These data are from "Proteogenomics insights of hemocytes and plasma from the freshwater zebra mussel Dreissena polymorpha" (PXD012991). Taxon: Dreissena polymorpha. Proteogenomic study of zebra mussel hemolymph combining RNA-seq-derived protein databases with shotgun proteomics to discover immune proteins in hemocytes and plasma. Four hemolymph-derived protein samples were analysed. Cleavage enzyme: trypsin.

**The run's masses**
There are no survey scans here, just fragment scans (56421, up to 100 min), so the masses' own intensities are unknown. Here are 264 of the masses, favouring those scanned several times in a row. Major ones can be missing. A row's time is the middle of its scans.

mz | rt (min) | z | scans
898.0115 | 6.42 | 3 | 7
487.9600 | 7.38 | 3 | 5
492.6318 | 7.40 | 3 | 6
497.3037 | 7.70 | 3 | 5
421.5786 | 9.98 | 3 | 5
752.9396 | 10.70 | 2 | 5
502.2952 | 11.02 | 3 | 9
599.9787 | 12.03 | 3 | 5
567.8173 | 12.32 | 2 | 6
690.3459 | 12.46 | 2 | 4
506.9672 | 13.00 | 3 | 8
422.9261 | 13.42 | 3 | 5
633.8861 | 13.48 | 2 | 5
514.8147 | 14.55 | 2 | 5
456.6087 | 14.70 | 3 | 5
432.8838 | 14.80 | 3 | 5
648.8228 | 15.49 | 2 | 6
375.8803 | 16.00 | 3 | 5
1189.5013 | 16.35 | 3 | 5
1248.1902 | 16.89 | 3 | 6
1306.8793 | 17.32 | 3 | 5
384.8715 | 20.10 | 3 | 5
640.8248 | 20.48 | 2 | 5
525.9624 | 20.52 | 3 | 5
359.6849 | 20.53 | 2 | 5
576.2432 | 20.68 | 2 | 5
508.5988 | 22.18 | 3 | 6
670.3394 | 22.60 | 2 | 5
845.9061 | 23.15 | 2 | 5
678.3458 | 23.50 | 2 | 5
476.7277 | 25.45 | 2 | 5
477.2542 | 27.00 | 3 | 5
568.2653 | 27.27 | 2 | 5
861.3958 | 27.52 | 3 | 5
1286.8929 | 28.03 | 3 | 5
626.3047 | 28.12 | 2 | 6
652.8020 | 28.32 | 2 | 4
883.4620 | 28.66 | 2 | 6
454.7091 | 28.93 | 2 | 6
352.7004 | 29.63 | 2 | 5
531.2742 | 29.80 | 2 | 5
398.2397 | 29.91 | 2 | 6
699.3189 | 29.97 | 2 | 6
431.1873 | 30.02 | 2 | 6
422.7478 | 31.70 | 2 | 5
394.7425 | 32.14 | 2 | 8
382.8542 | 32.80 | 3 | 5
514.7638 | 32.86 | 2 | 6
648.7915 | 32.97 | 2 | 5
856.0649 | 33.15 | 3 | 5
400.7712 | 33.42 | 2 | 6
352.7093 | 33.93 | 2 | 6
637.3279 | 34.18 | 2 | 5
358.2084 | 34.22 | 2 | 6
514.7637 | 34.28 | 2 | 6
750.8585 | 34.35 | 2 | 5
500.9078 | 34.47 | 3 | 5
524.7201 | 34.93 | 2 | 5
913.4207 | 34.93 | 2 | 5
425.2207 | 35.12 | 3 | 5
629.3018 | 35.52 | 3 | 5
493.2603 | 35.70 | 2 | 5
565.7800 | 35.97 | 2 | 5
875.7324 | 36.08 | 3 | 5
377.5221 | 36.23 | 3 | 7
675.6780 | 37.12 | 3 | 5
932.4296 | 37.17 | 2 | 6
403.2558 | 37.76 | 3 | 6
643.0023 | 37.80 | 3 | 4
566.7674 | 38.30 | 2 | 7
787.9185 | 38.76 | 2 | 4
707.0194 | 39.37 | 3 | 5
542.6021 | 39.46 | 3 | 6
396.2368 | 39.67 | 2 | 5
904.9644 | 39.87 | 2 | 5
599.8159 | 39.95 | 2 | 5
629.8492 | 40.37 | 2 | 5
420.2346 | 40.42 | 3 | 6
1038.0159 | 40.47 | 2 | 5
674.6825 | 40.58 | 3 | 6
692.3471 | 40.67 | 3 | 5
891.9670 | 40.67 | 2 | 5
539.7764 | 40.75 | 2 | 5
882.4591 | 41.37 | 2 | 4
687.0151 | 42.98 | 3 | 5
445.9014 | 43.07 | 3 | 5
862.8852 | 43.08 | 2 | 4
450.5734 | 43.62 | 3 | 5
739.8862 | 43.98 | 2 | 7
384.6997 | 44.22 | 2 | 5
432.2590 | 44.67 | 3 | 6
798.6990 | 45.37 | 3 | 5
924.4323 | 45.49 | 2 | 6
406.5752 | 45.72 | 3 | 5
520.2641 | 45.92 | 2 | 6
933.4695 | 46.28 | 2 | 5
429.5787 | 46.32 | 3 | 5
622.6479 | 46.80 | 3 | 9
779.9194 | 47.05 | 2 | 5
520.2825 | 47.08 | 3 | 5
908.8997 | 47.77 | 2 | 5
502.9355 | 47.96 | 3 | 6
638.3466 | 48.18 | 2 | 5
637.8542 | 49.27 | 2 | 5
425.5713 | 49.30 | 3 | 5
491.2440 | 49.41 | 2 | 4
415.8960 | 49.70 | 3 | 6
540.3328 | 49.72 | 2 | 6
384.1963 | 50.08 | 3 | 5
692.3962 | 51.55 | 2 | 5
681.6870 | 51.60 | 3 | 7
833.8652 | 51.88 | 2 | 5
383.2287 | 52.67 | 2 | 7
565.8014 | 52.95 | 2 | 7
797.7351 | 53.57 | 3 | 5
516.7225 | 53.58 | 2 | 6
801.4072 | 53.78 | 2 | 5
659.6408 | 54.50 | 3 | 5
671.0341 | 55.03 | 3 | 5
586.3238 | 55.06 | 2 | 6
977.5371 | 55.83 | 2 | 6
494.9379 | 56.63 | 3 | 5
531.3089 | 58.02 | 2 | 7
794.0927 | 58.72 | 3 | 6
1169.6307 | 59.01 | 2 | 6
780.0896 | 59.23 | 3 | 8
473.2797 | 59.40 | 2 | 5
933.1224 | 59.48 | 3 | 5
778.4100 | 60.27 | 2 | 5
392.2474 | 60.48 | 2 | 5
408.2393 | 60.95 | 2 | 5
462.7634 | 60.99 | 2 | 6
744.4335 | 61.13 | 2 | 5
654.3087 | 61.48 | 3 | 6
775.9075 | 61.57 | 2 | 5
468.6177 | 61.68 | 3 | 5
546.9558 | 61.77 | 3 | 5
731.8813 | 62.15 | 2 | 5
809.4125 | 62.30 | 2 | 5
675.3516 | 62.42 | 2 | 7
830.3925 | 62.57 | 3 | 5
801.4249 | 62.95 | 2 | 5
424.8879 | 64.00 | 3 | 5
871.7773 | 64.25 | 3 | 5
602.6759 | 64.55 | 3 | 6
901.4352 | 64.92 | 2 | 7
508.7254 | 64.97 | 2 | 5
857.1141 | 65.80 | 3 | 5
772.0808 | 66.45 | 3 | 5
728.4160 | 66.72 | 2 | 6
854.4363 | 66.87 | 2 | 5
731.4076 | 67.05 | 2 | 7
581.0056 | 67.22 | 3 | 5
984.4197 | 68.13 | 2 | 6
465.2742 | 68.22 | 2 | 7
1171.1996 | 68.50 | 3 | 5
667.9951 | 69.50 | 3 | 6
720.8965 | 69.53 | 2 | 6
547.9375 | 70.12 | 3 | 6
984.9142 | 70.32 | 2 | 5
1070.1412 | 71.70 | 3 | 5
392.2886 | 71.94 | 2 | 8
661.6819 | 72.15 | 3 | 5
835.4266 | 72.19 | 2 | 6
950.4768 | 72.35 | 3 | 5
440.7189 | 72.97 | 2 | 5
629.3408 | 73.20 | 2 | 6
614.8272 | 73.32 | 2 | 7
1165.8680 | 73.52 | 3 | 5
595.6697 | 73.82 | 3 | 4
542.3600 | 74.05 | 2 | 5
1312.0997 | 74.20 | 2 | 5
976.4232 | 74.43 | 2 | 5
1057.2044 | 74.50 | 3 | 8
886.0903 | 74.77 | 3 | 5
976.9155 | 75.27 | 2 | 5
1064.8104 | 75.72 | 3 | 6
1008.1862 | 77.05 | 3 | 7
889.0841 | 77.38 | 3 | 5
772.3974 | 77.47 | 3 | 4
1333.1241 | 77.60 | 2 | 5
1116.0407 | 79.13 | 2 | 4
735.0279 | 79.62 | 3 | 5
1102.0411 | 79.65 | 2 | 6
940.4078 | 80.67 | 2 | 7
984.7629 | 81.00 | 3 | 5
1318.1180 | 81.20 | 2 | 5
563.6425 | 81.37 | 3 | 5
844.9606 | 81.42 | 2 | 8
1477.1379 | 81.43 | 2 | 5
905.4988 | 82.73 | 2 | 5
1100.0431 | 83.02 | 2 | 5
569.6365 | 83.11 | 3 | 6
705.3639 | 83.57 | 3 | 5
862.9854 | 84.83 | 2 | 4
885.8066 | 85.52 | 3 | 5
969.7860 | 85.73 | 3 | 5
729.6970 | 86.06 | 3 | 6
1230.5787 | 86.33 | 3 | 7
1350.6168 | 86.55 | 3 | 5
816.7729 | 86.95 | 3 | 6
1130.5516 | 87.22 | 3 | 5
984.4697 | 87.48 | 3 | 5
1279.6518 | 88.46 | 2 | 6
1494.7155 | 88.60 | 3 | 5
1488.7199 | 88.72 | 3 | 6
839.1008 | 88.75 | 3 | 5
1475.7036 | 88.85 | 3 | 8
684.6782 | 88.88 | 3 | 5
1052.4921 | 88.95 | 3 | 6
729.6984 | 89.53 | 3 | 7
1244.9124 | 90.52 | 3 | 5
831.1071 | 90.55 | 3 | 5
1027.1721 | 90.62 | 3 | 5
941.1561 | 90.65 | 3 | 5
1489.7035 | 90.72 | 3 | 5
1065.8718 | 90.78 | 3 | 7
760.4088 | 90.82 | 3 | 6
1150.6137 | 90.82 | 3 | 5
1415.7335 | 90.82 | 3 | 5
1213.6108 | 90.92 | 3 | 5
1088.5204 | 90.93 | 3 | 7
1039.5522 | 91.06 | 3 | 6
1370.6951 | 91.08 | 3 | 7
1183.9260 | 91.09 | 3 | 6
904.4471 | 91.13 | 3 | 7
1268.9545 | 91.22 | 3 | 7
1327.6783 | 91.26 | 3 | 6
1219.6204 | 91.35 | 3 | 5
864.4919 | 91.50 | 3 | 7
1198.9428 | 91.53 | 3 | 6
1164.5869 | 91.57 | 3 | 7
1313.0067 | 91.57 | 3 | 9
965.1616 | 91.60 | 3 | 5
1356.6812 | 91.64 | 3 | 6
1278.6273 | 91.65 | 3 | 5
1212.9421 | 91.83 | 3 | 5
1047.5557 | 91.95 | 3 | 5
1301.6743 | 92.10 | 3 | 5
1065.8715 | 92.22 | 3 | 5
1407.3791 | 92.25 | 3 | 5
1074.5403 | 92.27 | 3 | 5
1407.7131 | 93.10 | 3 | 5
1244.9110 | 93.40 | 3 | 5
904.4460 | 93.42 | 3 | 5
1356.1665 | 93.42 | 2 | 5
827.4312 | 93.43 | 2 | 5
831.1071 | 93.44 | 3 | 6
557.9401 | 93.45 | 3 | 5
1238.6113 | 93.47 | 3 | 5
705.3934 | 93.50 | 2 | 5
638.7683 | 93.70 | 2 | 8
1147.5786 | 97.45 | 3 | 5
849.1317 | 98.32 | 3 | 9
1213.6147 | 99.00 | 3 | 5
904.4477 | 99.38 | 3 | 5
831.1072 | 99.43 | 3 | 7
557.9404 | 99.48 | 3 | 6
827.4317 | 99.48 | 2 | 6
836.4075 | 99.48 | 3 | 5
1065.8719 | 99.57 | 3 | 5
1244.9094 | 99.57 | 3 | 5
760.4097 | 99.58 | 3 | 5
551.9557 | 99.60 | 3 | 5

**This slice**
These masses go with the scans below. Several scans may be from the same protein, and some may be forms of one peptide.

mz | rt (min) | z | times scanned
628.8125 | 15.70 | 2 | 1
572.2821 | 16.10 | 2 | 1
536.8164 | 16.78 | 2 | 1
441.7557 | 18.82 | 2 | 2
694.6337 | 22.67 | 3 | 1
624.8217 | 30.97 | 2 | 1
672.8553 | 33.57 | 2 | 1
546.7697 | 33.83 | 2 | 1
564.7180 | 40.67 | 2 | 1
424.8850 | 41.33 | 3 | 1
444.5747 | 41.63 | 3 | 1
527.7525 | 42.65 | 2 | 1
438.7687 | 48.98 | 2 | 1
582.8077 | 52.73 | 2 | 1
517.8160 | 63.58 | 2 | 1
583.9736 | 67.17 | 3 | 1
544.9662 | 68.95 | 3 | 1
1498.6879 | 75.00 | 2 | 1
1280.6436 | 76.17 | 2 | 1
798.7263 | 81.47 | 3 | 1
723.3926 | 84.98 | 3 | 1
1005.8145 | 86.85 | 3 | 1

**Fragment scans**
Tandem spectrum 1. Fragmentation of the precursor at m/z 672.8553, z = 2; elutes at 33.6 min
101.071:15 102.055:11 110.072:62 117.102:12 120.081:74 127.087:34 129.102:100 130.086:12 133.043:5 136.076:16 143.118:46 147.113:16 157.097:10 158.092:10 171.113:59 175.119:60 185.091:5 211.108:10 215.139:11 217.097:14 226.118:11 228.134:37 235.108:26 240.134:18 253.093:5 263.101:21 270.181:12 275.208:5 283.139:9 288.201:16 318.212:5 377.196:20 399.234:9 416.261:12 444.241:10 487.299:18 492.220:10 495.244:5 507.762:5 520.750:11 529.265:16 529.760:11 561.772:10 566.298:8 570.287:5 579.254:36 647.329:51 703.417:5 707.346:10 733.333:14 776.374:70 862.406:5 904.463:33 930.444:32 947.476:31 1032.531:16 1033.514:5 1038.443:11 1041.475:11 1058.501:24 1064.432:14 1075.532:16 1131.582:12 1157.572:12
Putative peptide: AVVQK(+43.01)EC(+57.02)AQIR, probability 0.90
Source protein: Clathrin/coatomer adaptor adaptin-like N-terminal domain-containing protein (DPMN_180020, A0A9D4EF66)
Labelled peaks: y1 +R 175.119, y2 +I 288.201, y3 +Q 416.261, y4 +A 487.299, y5 +C(+57.02) 647.329, y6 +E 776.374, y7 +K(+43.01) 947.476, y8 +Q 1075.532, b2 +AV 171.113, b3 +V 270.181, y1-NH3 158.092, y3-NH3 399.234, y7-NH3 930.444, y8-NH3 1058.501, y8-NH3^2 529.760, y9-NH3 1157.572, b9-NH3^2 520.750, a2 143.118, imm. Q 101.071, imm. E 102.055, imm. C(cam) 133.043

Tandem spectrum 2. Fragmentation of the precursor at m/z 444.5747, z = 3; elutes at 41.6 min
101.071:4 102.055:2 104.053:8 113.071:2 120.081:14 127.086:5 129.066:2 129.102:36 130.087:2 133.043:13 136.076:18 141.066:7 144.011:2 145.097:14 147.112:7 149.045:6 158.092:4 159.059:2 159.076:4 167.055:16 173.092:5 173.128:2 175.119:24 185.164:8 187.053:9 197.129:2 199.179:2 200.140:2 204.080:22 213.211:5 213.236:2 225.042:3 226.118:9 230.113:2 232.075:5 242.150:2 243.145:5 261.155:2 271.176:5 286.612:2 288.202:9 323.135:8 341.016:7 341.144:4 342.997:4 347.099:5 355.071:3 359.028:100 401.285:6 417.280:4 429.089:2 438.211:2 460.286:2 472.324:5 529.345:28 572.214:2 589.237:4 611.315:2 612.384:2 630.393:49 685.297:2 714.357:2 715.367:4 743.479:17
Putative peptide: C(+57.02)ADNKITGALLR, probability 0.99
Source protein: Uncharacterized protein (DPMN_096577, A0A9D4R4L2)
Labelled peaks: y1 +R 175.119, y2 +L 288.202, y3 +L 401.285, y4 +A 472.324, y5 +G 529.345, y6 +T 630.393, y7 +I 743.479, b2 +C(+57.02)A 232.075, b3 +D 347.099, b5 +NK 589.237, y1-NH3 158.092, y2-NH3 271.176, y6-H2O 612.384, b5-NH3 572.214, b5-NH3^2 286.612, b6-NH3 685.297, a1 133.043, a2 204.080, int(TGA) 230.113, int(GAL) 242.150

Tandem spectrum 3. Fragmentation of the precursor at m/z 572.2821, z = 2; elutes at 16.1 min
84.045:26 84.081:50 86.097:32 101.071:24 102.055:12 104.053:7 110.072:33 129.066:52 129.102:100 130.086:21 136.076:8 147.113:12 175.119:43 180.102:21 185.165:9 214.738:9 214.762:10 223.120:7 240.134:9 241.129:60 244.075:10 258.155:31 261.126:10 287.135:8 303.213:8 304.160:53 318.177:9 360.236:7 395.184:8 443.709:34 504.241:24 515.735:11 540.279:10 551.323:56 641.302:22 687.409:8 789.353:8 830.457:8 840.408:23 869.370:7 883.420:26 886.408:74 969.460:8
Putative peptide: TRPPQMEER, probability 0.95
Source protein: U5 small nuclear ribonucleoprotein 200 kDa helicase (DPMN_166285, A0A9D4EYC9)
Labelled peaks: y1 +R 175.119, y2 +E 304.160, y6 789.353, y6^2 395.184, y7 +P 886.408, y7^2 443.709, b2 +TR 258.155, b7 840.408, b8 +E 969.460, y2-NH3 287.135, y7-NH3 869.370, b2-NH3 241.129, imm. E-H2O 84.045, imm. Q 101.071, imm. E 102.055, imm. M 104.053

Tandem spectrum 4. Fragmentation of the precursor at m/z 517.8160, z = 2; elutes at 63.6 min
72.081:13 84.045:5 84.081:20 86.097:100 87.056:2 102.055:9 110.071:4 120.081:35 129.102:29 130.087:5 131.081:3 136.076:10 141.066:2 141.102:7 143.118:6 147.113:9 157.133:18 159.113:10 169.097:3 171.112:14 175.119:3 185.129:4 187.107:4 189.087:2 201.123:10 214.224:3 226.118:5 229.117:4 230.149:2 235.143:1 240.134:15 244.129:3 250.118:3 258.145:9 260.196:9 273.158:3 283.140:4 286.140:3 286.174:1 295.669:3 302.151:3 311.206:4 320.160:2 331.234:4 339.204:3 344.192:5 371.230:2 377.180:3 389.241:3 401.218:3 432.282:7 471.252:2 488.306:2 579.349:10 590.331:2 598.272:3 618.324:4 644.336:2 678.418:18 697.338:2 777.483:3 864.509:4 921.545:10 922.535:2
Putative peptide: LGSVVFTALK, probability 0.99
Source protein: C1q domain-containing protein (DPMN_076832, A0A9D4BP13)
Labelled peaks: y1 +K 147.113, y2 +L 260.196, y3 +A 331.234, y4 +T 432.282, y5 +F 579.349, y6 +V 678.418, y7 +V 777.483, y9 +GS 921.545, b2 +LG 171.112, b3 +S 258.145, y1-H2O 129.102, y1-NH3 130.087, b3-H2O 240.134, b4-H2O 339.204, a2 143.118, a3 230.149, int(AL-CO) 157.133, int(SV-CO) 159.113, int(SV-H2O) 169.097, int(AL) 185.129, int(SV) 187.107, int(GSV-H2O) 226.118, int(GSV) 244.129, int(SVV) 286.174, int(FTA-H2O) 302.151, int(FTA) 320.160, imm. V 72.081, imm. K-NH3 84.081, imm. L/I 86.097, imm. F 120.081

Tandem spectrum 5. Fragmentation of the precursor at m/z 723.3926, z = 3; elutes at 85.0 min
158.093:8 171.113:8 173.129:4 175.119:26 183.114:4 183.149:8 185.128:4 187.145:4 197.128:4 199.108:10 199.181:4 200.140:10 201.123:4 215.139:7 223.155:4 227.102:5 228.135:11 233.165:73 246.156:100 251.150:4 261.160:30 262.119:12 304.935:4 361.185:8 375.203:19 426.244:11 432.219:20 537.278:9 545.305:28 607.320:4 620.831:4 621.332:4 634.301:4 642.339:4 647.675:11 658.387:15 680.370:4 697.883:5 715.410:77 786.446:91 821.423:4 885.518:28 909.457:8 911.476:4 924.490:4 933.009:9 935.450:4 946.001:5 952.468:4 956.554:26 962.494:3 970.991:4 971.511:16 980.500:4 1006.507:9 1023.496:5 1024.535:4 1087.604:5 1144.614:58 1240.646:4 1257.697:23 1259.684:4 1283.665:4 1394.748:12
Putative peptide: IFNIDK(+43.01)HIGMAVAGLLADAR, probability 0.90
Source protein: Proteasome subunit alpha type (DPMN_084568, A0A9D3YB09)
Labelled peaks: y1 +R 175.119, y2 +A 246.156, y3 +D 361.185, y4 +A 432.219, y5 +L 545.305, y6 +L 658.387, y7 +G 715.410, y8 +A 786.446, y9 +V 885.518, y10 +A 956.554, y11 +M 1087.604, y12 +G 1144.614, y13 +I 1257.697, y14 +H 1394.748, y14^2 697.883, b2 +IF 261.160, b3 +N 375.203, b7 911.476, b11 1283.665, b11^2 642.339, y1-NH3 158.093, y18-NH3^2 946.001, a2 233.165, int(IG) 171.113, int(LA) 185.128, int(NI-CO) 200.140, int(HI-CO) 223.155, int(NI) 228.135, int(HI) 251.150, int(FN) 262.119, int(IDK(+43.01)H) 537.278

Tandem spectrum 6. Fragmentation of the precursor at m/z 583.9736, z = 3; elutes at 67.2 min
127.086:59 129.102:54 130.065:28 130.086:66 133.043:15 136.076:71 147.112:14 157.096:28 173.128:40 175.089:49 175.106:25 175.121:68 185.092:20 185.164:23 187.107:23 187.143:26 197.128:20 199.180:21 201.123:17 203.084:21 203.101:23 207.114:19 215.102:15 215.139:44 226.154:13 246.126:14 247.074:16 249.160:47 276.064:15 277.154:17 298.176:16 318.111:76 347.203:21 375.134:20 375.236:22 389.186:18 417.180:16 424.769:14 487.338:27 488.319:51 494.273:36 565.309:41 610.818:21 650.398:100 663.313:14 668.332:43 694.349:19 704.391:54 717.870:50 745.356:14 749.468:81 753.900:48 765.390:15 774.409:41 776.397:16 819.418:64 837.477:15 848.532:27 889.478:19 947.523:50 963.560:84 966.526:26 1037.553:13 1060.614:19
Putative peptide: TTIVDC(+57.02)LKDTDISIR, probability 0.99
Source protein: Clathrin/coatomer adaptor adaptin-like N-terminal domain-containing protein (DPMN_180020, A0A9D4EF66)
Labelled peaks: y1 +R 175.121, y3 +SI 375.236, y4 +I 488.319, y6 +TD 704.391, y7 +D 819.418, y8 +K 947.523, y9 +L 1060.614, y10^2 +C(+57.02) 610.818, y11^2 +D 668.332, y12^2 +V 717.870, y13^2 +I 774.409, b2 +TT 203.101, y13-H2O^2 765.390, b2-H2O 185.092, b3-H2O 298.176, a2 175.106, int(VDC(+57.02)) 375.134, imm. C(cam) 133.043

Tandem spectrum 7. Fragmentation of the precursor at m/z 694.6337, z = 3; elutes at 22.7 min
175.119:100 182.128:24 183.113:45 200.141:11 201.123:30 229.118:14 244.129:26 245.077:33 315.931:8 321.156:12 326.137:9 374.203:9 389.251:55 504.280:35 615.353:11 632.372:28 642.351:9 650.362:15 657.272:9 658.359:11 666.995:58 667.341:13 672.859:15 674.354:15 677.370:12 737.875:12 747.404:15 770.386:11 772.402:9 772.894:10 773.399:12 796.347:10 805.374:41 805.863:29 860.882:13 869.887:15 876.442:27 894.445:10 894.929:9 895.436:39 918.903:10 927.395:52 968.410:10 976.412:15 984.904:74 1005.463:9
Putative peptide: LDDEC(+57.02)RQC(+57.02)EEDKDTLR, probability 0.99
Source protein: Uncharacterized protein (DPMN_148574, A0A9D4FC52)
Labelled peaks: y1 +R 175.119, y3 +TL 389.251, y4 +D 504.280, y5 +K 632.372, y6 +D 747.404, y6^2 374.203, y7 +E 876.442, y13^2 869.887, y14^2 +D 927.395, y15^2 +D 984.904, b2 +LD 229.118, y4-NH3^2 244.129, y5-NH3 615.353, y12-H2O^2 796.347, y13-H2O^2 860.882, b3-H2O 326.137, a2 201.123, int(DE) 245.077

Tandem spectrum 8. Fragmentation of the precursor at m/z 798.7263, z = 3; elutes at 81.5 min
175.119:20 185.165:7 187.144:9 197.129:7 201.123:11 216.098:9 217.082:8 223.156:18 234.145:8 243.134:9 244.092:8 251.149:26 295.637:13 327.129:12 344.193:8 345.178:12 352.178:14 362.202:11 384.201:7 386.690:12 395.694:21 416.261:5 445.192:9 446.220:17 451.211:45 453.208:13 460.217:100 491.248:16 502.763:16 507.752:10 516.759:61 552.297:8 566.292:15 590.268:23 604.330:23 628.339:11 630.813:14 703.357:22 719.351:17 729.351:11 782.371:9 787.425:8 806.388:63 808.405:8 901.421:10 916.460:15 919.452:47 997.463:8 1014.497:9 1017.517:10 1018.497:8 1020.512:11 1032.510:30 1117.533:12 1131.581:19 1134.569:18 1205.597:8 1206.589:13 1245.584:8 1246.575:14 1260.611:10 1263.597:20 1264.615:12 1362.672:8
Putative peptide: HLSDHLSELVENTISDLEQSK, probability 0.90
Source protein: U5 small nuclear ribonucleoprotein 200 kDa helicase (DPMN_166285, A0A9D4EYC9)
Labelled peaks: y2 +SK 234.145, y3 +Q 362.202, y4 +E 491.248, y5 +L 604.330, y6 +D 719.351, y7 +S 806.388, y9 +TI 1020.512, y10 +N 1134.569, y11 +E 1263.597, y12 +V 1362.672, b2 +HL 251.149, b4 +SD 453.208, b5 +H 590.268, b5^2 295.637, b6 +L 703.357, b6^2 352.178, b7^2 +S 395.694, b8^2 +E 460.217, b9 +L 1032.510, b9^2 516.759, b10 +V 1131.581, b10^2 566.292, b11 +E 1260.611, b11^2 630.813, y3-H2O 344.193, y3-NH3 345.178, y10-NH3 1117.533, y11-H2O 1245.584, y11-NH3 1246.575, b7-H2O^2 386.690, b8-H2O 901.421, b8-H2O^2 451.211, b9-H2O 1014.497, b9-H2O^2 507.752, b13-H2O^2 729.351, a2 223.156, int(LS) 201.123, int(NT) 216.098, int(SE) 217.082, int(EL) 243.134, int(EN) 244.092, int(SDLE) 445.192

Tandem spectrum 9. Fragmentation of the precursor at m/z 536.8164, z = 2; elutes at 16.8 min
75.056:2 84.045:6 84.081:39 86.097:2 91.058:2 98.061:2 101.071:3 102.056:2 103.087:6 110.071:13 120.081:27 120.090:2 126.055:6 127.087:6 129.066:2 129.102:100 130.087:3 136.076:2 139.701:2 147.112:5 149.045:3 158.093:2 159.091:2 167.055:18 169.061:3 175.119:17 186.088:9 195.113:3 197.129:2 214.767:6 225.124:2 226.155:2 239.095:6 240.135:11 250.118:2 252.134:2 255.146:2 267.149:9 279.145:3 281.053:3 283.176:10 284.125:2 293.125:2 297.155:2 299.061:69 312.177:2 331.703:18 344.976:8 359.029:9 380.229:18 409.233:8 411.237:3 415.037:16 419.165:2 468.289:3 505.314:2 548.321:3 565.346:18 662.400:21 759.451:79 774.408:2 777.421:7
Putative peptide: GQKPPPPPVR, probability 0.90
Source protein: protein-tyrosine-phosphatase (DPMN_179761, A0A9D4EEL6)
Labelled peaks: y1 +R 175.119, y4 +PPV 468.289, y5 +P 565.346, y5^2 283.176, y6 +P 662.400, y6^2 331.703, y7 +P 759.451, y7^2 380.229, b2 +GQ 186.088, b4 +KP 411.237, y5-NH3 548.321, b2-NH3 169.061, b3-NH3 297.155, a2 158.093, imm. Q-NH3 84.045, imm. K-NH3 84.081, imm. Q 101.071

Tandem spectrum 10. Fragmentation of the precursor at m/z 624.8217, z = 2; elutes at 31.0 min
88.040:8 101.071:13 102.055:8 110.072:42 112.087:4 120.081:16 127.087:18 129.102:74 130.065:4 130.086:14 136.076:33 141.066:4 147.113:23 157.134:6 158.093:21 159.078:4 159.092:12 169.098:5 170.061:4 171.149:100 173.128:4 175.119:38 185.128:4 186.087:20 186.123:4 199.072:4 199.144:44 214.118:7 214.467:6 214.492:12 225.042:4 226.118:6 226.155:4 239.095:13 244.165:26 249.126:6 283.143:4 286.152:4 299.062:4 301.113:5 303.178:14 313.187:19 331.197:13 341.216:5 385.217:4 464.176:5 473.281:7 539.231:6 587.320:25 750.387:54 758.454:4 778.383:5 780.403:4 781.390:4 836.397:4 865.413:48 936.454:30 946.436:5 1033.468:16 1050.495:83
Putative peptide: VVNADYNAVQR, probability 0.99
Source protein: Clathrin/coatomer adaptor adaptin-like N-terminal domain-containing protein (DPMN_180020, A0A9D4EF66)
Labelled peaks: y1 +R 175.119, y2 +Q 303.178, y4 +AV 473.281, y5 +N 587.320, y6 +Y 750.387, y7 +D 865.413, y8 +A 936.454, y9 +N 1050.495, b2 +VV 199.144, b3 +N 313.187, y1-NH3 158.093, y2-NH3 286.152, y3-NH3 385.217, y9-NH3 1033.468, a2 171.149, int(NA) 186.087, int(VN-CO) 186.123, int(VN) 214.118, int(NAD) 301.113, int(NADY) 464.176, imm. D 88.040, imm. Q 101.071, imm. R-NH3 112.087, imm. Y 136.076

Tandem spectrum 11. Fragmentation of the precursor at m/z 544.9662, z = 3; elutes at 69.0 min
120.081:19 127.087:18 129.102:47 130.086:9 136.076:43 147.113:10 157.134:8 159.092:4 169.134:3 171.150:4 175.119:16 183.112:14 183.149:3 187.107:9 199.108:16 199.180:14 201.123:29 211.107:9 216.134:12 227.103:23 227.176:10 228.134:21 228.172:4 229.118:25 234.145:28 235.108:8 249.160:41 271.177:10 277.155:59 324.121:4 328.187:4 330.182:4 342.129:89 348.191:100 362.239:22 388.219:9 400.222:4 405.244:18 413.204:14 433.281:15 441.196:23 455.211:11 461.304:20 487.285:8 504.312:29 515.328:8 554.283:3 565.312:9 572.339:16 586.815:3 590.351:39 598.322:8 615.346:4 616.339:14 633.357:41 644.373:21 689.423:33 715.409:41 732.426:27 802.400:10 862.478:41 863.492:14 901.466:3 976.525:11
Putative peptide: IYALPEDVVEVK(+43.01)SK, probability 0.90
Source protein: Calponin-homology (CH) domain-containing protein (DPMN_006173, A0A9D4RV60)
Labelled peaks: y1 +K 147.113, y2 +S 234.145, y3 +K(+43.01) 405.244, y4 +V 504.312, y5 +E 633.357, y6 +V 732.426, y10^2 586.815, b2 +IY 277.155, b3 +A 348.191, b7 802.400, b8 +V 901.466, y1-H2O 129.102, y1-NH3 130.086, y2-H2O 216.134, y3-NH3 388.219, y4-NH3 487.285, y5-H2O 615.346, b3-H2O 330.182, a2 249.160, int(PE-CO) 199.108, int(VE-CO) 201.123, int(VE-H2O) 211.107, int(PE) 227.103, int(VE) 229.118, int(YA) 235.108, int(VK(+43.01)) 271.177, int(PED-H2O) 324.121, int(VVE) 328.187, int(PED) 342.129, int(EVK(+43.01)) 400.222, int(PEDV) 441.196, int(LPED) 455.211, imm. Y 136.076

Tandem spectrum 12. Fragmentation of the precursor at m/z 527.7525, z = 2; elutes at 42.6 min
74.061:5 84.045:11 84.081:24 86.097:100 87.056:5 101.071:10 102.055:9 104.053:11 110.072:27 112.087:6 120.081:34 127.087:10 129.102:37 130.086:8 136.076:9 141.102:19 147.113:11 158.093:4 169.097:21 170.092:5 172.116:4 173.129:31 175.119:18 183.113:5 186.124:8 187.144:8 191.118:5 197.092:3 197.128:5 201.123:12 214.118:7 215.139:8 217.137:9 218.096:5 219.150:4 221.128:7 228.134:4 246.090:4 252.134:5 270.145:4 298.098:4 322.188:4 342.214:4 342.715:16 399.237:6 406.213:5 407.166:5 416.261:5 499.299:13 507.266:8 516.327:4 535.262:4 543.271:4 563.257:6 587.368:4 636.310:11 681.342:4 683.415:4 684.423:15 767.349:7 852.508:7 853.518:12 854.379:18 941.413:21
Putative peptide: ISSMENAFR, probability 0.99
Source protein: Uncharacterized protein (DPMN_148574, A0A9D4FC52)
Labelled peaks: y1 +R 175.119, y2 +F 322.188, y4 +NA 507.266, y5 +E 636.310, y6 +M 767.349, y7 +S 854.379, y8 +S 941.413, b2 +IS 201.123, y1-NH3 158.093, b2-H2O 183.113, b3-H2O 270.145, a2 173.129, imm. E-H2O 84.045, imm. L/I 86.097, imm. N 87.056, imm. E 102.055, imm. M 104.053, imm. R-NH3 112.087, imm. F 120.081

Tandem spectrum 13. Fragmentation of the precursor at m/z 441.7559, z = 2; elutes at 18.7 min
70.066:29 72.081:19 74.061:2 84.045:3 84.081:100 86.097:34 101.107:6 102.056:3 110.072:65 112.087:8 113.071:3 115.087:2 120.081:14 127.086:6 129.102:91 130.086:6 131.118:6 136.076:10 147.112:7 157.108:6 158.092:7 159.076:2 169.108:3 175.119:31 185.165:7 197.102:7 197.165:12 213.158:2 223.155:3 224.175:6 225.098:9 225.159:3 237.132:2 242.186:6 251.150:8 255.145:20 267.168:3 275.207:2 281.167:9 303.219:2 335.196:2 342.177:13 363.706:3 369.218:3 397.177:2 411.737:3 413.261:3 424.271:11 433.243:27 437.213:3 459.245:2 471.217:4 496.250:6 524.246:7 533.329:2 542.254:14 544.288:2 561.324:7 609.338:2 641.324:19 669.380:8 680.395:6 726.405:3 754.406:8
Putative peptide: KLVAESHV, probability 0.99
Source protein: SH3 domain-containing protein (DPMN_053807, A0A9D4CMT1)
Labelled peaks: y2 +HV 255.145, y3 +S 342.177, y4 +E 471.217, y5 +A 542.254, y6 +V 641.324, y7 +L 754.406, b2 +KL 242.186, y2-H2O 237.132, y5-H2O 524.246, b2-H2O 224.175, b2-NH3 225.159, a1 101.107, p-NH3^2 433.243, imm. V 72.081, imm. E-H2O 84.045, imm. K-NH3 84.081, imm. L/I 86.097, imm. E 102.056, imm. H 110.072
Likely interfering peptide: RGPLHFR [z=2] - y1 175.119, y3 459.245, b5 561.324, y5 669.380, y6 726.405

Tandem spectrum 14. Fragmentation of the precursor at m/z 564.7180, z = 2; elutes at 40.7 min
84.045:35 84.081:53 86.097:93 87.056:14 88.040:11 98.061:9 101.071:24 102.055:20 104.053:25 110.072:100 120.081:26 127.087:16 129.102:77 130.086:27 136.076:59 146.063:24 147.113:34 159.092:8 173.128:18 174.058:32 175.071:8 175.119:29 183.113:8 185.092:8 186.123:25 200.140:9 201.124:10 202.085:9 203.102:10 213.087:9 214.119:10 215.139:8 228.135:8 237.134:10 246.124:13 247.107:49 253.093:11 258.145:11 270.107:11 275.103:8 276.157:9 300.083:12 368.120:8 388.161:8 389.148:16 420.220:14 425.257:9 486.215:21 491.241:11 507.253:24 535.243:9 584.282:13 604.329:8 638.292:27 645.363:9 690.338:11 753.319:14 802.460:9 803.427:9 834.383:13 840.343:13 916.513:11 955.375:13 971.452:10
Putative peptide: no peptide assigned

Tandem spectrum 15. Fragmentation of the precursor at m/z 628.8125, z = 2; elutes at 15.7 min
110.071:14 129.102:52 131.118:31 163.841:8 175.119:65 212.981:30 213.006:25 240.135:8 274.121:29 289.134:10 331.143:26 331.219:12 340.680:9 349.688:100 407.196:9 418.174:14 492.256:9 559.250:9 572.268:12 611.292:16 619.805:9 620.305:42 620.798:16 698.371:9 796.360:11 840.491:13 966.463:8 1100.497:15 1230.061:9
Putative peptide: LC(+57.02)GIDHTERR, probability 0.99
Source protein: Phorbol-ester/DAG-type domain-containing protein (DPMN_041176, A0A9D4CWC5)
Labelled peaks: y1 +R 175.119, y2 +R 331.219, y5 +HTE 698.371, y5^2 349.688, y6^2 +D 407.196, y8^2 +GI 492.256, y9^2 +C(+57.02) 572.268, b2 +LC(+57.02) 274.121, b3 +G 331.143, b5 +ID 559.250, y5-H2O^2 340.680, y6-NH3 796.360, y8-NH3 966.463, p-H2O^2 619.805, p-NH3^2 620.305, imm. H 110.071

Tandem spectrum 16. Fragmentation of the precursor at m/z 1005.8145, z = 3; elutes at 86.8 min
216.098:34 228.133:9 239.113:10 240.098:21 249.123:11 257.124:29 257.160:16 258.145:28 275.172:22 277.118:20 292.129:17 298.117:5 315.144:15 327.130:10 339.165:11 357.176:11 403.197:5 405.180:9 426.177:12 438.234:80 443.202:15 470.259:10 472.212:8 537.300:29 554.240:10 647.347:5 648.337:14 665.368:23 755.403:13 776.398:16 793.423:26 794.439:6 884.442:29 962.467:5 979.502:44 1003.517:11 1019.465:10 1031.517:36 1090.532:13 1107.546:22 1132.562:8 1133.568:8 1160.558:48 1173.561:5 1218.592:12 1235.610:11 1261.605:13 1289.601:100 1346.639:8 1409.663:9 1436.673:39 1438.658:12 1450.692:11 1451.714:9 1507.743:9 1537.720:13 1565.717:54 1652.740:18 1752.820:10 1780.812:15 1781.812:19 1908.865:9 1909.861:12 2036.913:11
Putative peptide: (+42.01)-VSQIEREFEEFESQQQWQQVYQK, probability 0.90
Source protein: protein-tyrosine-phosphatase (DPMN_179761, A0A9D4EEL6)
Labelled peaks: y2 +QK 275.172, y3 +Y 438.234, y4 +V 537.300, y5 +Q 665.368, y6 +Q 793.423, y7 +W 979.502, y8 +Q 1107.546, y9 +Q 1235.610, y11 +SQ 1450.692, b3 +(+42.01)-VSQ 357.176, b4 +I 470.259, b6 +ER 755.403, b7 +E 884.442, b8 +F 1031.517, b9 +E 1160.558, b10 +E 1289.601, b11 +F 1436.673, b12 +E 1565.717, b13 +S 1652.740, b14 +Q 1780.812, b15 +Q 1908.865, b16 +Q 2036.913, y2-H2O 257.160, y2-NH3 258.145, y5-NH3 648.337, y6-NH3 776.398, y7-NH3 962.467, y8-NH3 1090.532, y9-NH3 1218.592, y10-NH3 1346.639, b3-H2O 339.165, a8 1003.517, a9 1132.562, a10 1261.605, a12 1537.720, int(SQ) 216.098, int(QV) 228.133, int(EF-CO) 249.123, int(QQ) 257.124, int(EF) 277.118, int(YQ) 292.129, int(QW) 315.144, int(QQW) 443.202, int(SQQQ) 472.212, a9 isotope 1133.568, b14 isotope 1781.812, b15 isotope 1909.861

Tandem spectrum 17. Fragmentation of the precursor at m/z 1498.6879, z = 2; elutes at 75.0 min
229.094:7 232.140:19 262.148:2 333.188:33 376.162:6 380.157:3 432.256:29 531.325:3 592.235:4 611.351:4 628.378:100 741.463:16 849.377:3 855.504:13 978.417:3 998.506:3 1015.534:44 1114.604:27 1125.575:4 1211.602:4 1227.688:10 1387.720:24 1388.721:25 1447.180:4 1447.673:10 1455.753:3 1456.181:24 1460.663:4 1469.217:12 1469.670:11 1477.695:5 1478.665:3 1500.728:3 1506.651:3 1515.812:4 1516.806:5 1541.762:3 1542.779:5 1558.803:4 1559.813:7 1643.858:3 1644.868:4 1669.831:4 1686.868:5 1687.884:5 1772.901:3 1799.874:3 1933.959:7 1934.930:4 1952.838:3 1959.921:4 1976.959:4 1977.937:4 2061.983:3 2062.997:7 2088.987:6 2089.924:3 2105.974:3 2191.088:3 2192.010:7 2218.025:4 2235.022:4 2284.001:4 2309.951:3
Putative peptide: no peptide assigned

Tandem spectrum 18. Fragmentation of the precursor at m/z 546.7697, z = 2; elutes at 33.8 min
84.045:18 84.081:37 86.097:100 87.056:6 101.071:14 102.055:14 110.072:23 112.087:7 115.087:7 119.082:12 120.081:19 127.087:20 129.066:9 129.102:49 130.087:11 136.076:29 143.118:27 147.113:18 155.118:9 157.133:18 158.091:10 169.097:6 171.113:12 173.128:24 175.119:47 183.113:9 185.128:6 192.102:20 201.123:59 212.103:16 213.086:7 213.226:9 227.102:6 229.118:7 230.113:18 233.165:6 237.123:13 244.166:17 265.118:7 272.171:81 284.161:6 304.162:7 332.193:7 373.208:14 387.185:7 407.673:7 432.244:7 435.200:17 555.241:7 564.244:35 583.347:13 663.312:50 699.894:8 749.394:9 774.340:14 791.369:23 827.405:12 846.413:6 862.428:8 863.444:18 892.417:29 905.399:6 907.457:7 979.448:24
Putative peptide: LSTQVEMER, probability 0.99
Source protein: SH3 domain-containing protein (DPMN_053807, A0A9D4CMT1)
Labelled peaks: y1 +R 175.119, y2 +E 304.162, y3 +M 435.200, y4 +E 564.244, y5 +V 663.312, y6 +Q 791.369, y7 +T 892.417, y8 +S 979.448, b2 +LS 201.123, y1-NH3 158.091, y6-NH3 774.340, y6-H2O^2 387.185, b2-H2O 183.113, b3-H2O 284.161, a2 173.128, imm. E-H2O 84.045, imm. L/I 86.097, imm. Q 101.071, imm. E 102.055, imm. R-NH3 112.087

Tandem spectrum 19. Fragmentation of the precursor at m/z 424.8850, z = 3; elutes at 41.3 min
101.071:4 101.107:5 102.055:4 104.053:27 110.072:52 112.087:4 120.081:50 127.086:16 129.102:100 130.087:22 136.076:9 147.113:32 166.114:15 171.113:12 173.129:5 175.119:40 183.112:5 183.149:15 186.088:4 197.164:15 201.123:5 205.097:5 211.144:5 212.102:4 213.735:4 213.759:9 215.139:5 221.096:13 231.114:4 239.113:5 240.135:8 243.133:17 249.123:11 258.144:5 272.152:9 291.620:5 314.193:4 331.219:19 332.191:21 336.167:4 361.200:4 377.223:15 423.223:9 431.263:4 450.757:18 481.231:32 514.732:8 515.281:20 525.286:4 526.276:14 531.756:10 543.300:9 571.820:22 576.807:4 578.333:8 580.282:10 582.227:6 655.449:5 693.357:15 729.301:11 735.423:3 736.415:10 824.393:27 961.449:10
Putative peptide: IPTHMDFVGQK, probability 0.99
Source protein: Signal peptidase complex subunit 1 (DPMN_119604, A0A9D4JS31)
Labelled peaks: y1 +K 147.113, y3 +GQ 332.191, y4 +V 431.263, y5 +F 578.333, y6 +D 693.357, y7 +M 824.393, y8 +H 961.449, y8^2 481.231, y9^2 +T 531.756, b2 +IP 211.144, b5 +THM 580.282, y1-H2O 129.102, y1-NH3 130.087, y2-NH3 258.144, a2 183.149, int(PTH) 336.167, int(PTHMDF) 729.301, imm. Q 101.071, imm. K 101.107, imm. M 104.053, imm. H 110.072, imm. F 120.081

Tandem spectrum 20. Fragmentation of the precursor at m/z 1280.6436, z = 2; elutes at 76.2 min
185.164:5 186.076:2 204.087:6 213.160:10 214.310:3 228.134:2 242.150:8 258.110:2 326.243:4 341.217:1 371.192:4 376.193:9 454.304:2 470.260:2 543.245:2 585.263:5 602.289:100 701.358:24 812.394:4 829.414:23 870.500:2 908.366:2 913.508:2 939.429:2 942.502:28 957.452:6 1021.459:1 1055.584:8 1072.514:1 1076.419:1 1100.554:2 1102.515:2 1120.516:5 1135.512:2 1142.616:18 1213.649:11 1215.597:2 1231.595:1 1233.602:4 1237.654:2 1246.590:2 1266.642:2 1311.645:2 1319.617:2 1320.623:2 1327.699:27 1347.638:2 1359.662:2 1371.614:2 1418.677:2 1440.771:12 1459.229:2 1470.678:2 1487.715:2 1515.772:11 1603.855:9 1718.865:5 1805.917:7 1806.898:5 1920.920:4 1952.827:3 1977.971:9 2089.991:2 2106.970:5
Putative peptide: VILQEGDSDYINASIIQVPESNR, probability 0.99
Source protein: protein-tyrosine-phosphatase (DPMN_179761, A0A9D4EEL6)
Labelled peaks: y3 +SNR 376.193, y5 +PE 602.289, y6 +V 701.358, y7 +Q 829.414, y8 +I 942.502, y9 +I 1055.584, y10 +S 1142.616, y11 +A 1213.649, y12 +N 1327.699, y13 +I 1440.771, y14 +Y 1603.855, y15 +D 1718.865, y16 +S 1805.917, y17 +D 1920.920, y18 +G 1977.971, y19 +E 2106.970, b2 +VI 213.160, b3 +L 326.243, b4 +Q 454.304, b9 957.452, b10 +Y 1120.516, b11 +I 1233.602, b12 +N 1347.638, b13 +A 1418.677, y5-NH3 585.263, y7-NH3 812.394, y19-NH3 2089.991, b9-H2O 939.429, b10-H2O 1102.515, b11-H2O 1215.597, b14-H2O 1487.715, a2 185.164, int(IN) 228.134, int(LQ) 242.150, int(QE) 258.110, int(IQV) 341.217, int(LQE) 371.192

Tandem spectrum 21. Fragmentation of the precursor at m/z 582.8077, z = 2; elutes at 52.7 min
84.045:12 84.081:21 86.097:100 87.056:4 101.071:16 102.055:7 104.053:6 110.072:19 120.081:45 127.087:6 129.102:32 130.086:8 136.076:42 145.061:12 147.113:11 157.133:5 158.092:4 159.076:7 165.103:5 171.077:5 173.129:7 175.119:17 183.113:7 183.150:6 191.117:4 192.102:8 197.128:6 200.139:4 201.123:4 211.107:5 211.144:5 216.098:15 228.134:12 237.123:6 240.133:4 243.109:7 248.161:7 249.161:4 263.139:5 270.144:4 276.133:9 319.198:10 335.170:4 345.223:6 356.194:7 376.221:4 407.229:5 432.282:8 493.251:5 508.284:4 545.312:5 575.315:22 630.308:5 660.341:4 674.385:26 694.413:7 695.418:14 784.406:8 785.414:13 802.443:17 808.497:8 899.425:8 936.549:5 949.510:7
Putative peptide: SGAFQVTELGR, probability 0.90
Source protein: U5 small nuclear ribonucleoprotein 200 kDa helicase (DPMN_166285, A0A9D4EYC9)
Labelled peaks: y1 +R 175.119, y3 +LG 345.223, y5 +TE 575.315, y6 +V 674.385, y7 +Q 802.443, y8 +F 949.510, b2 +SG 145.061, b3 +A 216.098, y1-NH3 158.092, y7-NH3 785.414, int(GAF) 276.133, imm. E-H2O 84.045, imm. L/I 86.097, imm. Q 101.071, imm. E 102.055, imm. F 120.081
Likely interfering peptide: INQIYVIATK [z=2] - y1 147.113, b2 228.134, y2 248.161, y3 319.198, b3 356.194, y4 432.282, y6 694.413

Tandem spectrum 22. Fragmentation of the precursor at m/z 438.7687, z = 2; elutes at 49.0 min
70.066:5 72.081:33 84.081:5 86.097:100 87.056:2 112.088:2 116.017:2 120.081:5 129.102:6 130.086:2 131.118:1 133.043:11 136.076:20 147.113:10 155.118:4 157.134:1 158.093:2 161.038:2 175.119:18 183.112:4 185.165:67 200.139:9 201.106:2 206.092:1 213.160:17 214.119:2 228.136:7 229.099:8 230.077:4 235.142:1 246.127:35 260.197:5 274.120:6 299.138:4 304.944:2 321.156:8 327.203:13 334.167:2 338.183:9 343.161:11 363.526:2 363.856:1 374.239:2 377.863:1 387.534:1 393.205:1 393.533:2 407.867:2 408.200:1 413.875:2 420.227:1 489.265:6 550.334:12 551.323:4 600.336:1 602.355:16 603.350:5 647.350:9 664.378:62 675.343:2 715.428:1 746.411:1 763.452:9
Putative peptide: LVNLVYR, probability 0.99
Source protein: acid phosphatase (DPMN_063219, A0A9D4CAV0)
Labelled peaks: y1 +R 175.119, y2 +Y 338.183, y4 +LV 550.334, y5 +N 664.378, y6 +V 763.452, b2 +LV 213.160, b3 +N 327.203, y1-NH3 158.093, y2-NH3 321.156, y3-NH3 420.227, y5-NH3 647.350, a2 185.165, int(NL-CO) 200.139, int(VN) 214.119, int(NL) 228.136, imm. V 72.081, imm. L/I 86.097, imm. N 87.056, imm. R-NH3 112.088, imm. Y 136.076

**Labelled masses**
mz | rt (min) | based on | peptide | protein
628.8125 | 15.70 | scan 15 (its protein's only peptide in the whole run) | LC(+57.02)GIDHTERR | Phorbol-ester/DAG-type domain-containing protein (A0A9D4CWC5) (rests on one peptide)
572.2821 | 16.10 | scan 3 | TRPPQMEER | U5 small nuclear ribonucleoprotein 200 kDa helicase (A0A9D4EYC9)
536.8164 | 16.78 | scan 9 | GQKPPPPPVR | protein-tyrosine-phosphatase (A0A9D4EEL6)
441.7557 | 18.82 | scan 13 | KLVAESHV | SH3 domain-containing protein (A0A9D4CMT1)
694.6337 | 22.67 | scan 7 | LDDEC(+57.02)RQC(+57.02)EEDKDTLR | Uncharacterized protein (A0A9D4FC52)
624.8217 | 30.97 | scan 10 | VVNADYNAVQR | Clathrin/coatomer adaptor adaptin-like N-terminal domain-containing protein (A0A9D4EF66)
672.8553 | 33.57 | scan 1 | AVVQK(+43.01)EC(+57.02)AQIR | Clathrin/coatomer adaptor adaptin-like N-terminal domain-containing protein (A0A9D4EF66)
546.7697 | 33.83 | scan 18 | LSTQVEMER | SH3 domain-containing protein (A0A9D4CMT1)
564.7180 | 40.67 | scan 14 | no label | -
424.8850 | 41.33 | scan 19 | IPTHMDFVGQK | Signal peptidase complex subunit 1 (A0A9D4JS31)
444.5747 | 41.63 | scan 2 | C(+57.02)ADNKITGALLR | Uncharacterized protein (A0A9D4R4L2)
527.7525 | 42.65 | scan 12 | ISSMENAFR | Uncharacterized protein (A0A9D4FC52)
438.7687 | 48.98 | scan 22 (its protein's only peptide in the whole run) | LVNLVYR | acid phosphatase (A0A9D4CAV0) (rests on one peptide)
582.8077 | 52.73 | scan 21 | SGAFQVTELGR | U5 small nuclear ribonucleoprotein 200 kDa helicase (A0A9D4EYC9)
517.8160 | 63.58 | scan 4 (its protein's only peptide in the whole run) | LGSVVFTALK | C1q domain-containing protein (A0A9D4BP13) (rests on one peptide)
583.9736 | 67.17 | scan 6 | TTIVDC(+57.02)LKDTDISIR | Clathrin/coatomer adaptor adaptin-like N-terminal domain-containing protein (A0A9D4EF66)
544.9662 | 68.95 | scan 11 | IYALPEDVVEVK(+43.01)SK | Calponin-homology (CH) domain-containing protein (A0A9D4RV60)
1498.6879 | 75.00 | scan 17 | no label | -
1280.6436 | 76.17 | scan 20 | VILQEGDSDYINASIIQVPESNR | protein-tyrosine-phosphatase (A0A9D4EEL6)
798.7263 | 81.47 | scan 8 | HLSDHLSELVENTISDLEQSK | U5 small nuclear ribonucleoprotein 200 kDa helicase (A0A9D4EYC9)
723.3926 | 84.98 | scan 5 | IFNIDK(+43.01)HIGMAVAGLLADAR | Proteasome subunit alpha type (A0A9D3YB09)
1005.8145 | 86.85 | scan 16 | (+42.01)-VSQIEREFEEFESQQQWQQVYQK | protein-tyrosine-phosphatase (A0A9D4EEL6)

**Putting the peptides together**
- Scans 1, 6 and 10: 3 peptides of Clathrin/coatomer adaptor adaptin-like N-terminal domain-containing protein (DPMN_180020, A0A9D4EF66). These scans cover residues 32-42, 342-352 and 355-369 of its 369 residues.
- Scans 3, 8 and 21: 3 peptides of U5 small nuclear ribonucleoprotein 200 kDa helicase (DPMN_166285, A0A9D4EYC9). These scans cover residues 59-67, 976-986 and 1788-1808 of its 2146 residues.
- Scans 7 and 12: 2 peptides of Uncharacterized protein (DPMN_148574, A0A9D4FC52). These scans cover residues 36-44 and 92-107 of its 342 residues.
- Scans 9, 16 and 20: 3 peptides of protein-tyrosine-phosphatase (DPMN_179761, A0A9D4EEL6). These scans cover residues 2-24, 65-87 and 333-342 of its 528 residues.
- Scans 13 and 18: 2 peptides of SH3 domain-containing protein (DPMN_053807, A0A9D4CMT1). These scans cover residues 517-525 and 528-535 of its 535 residues.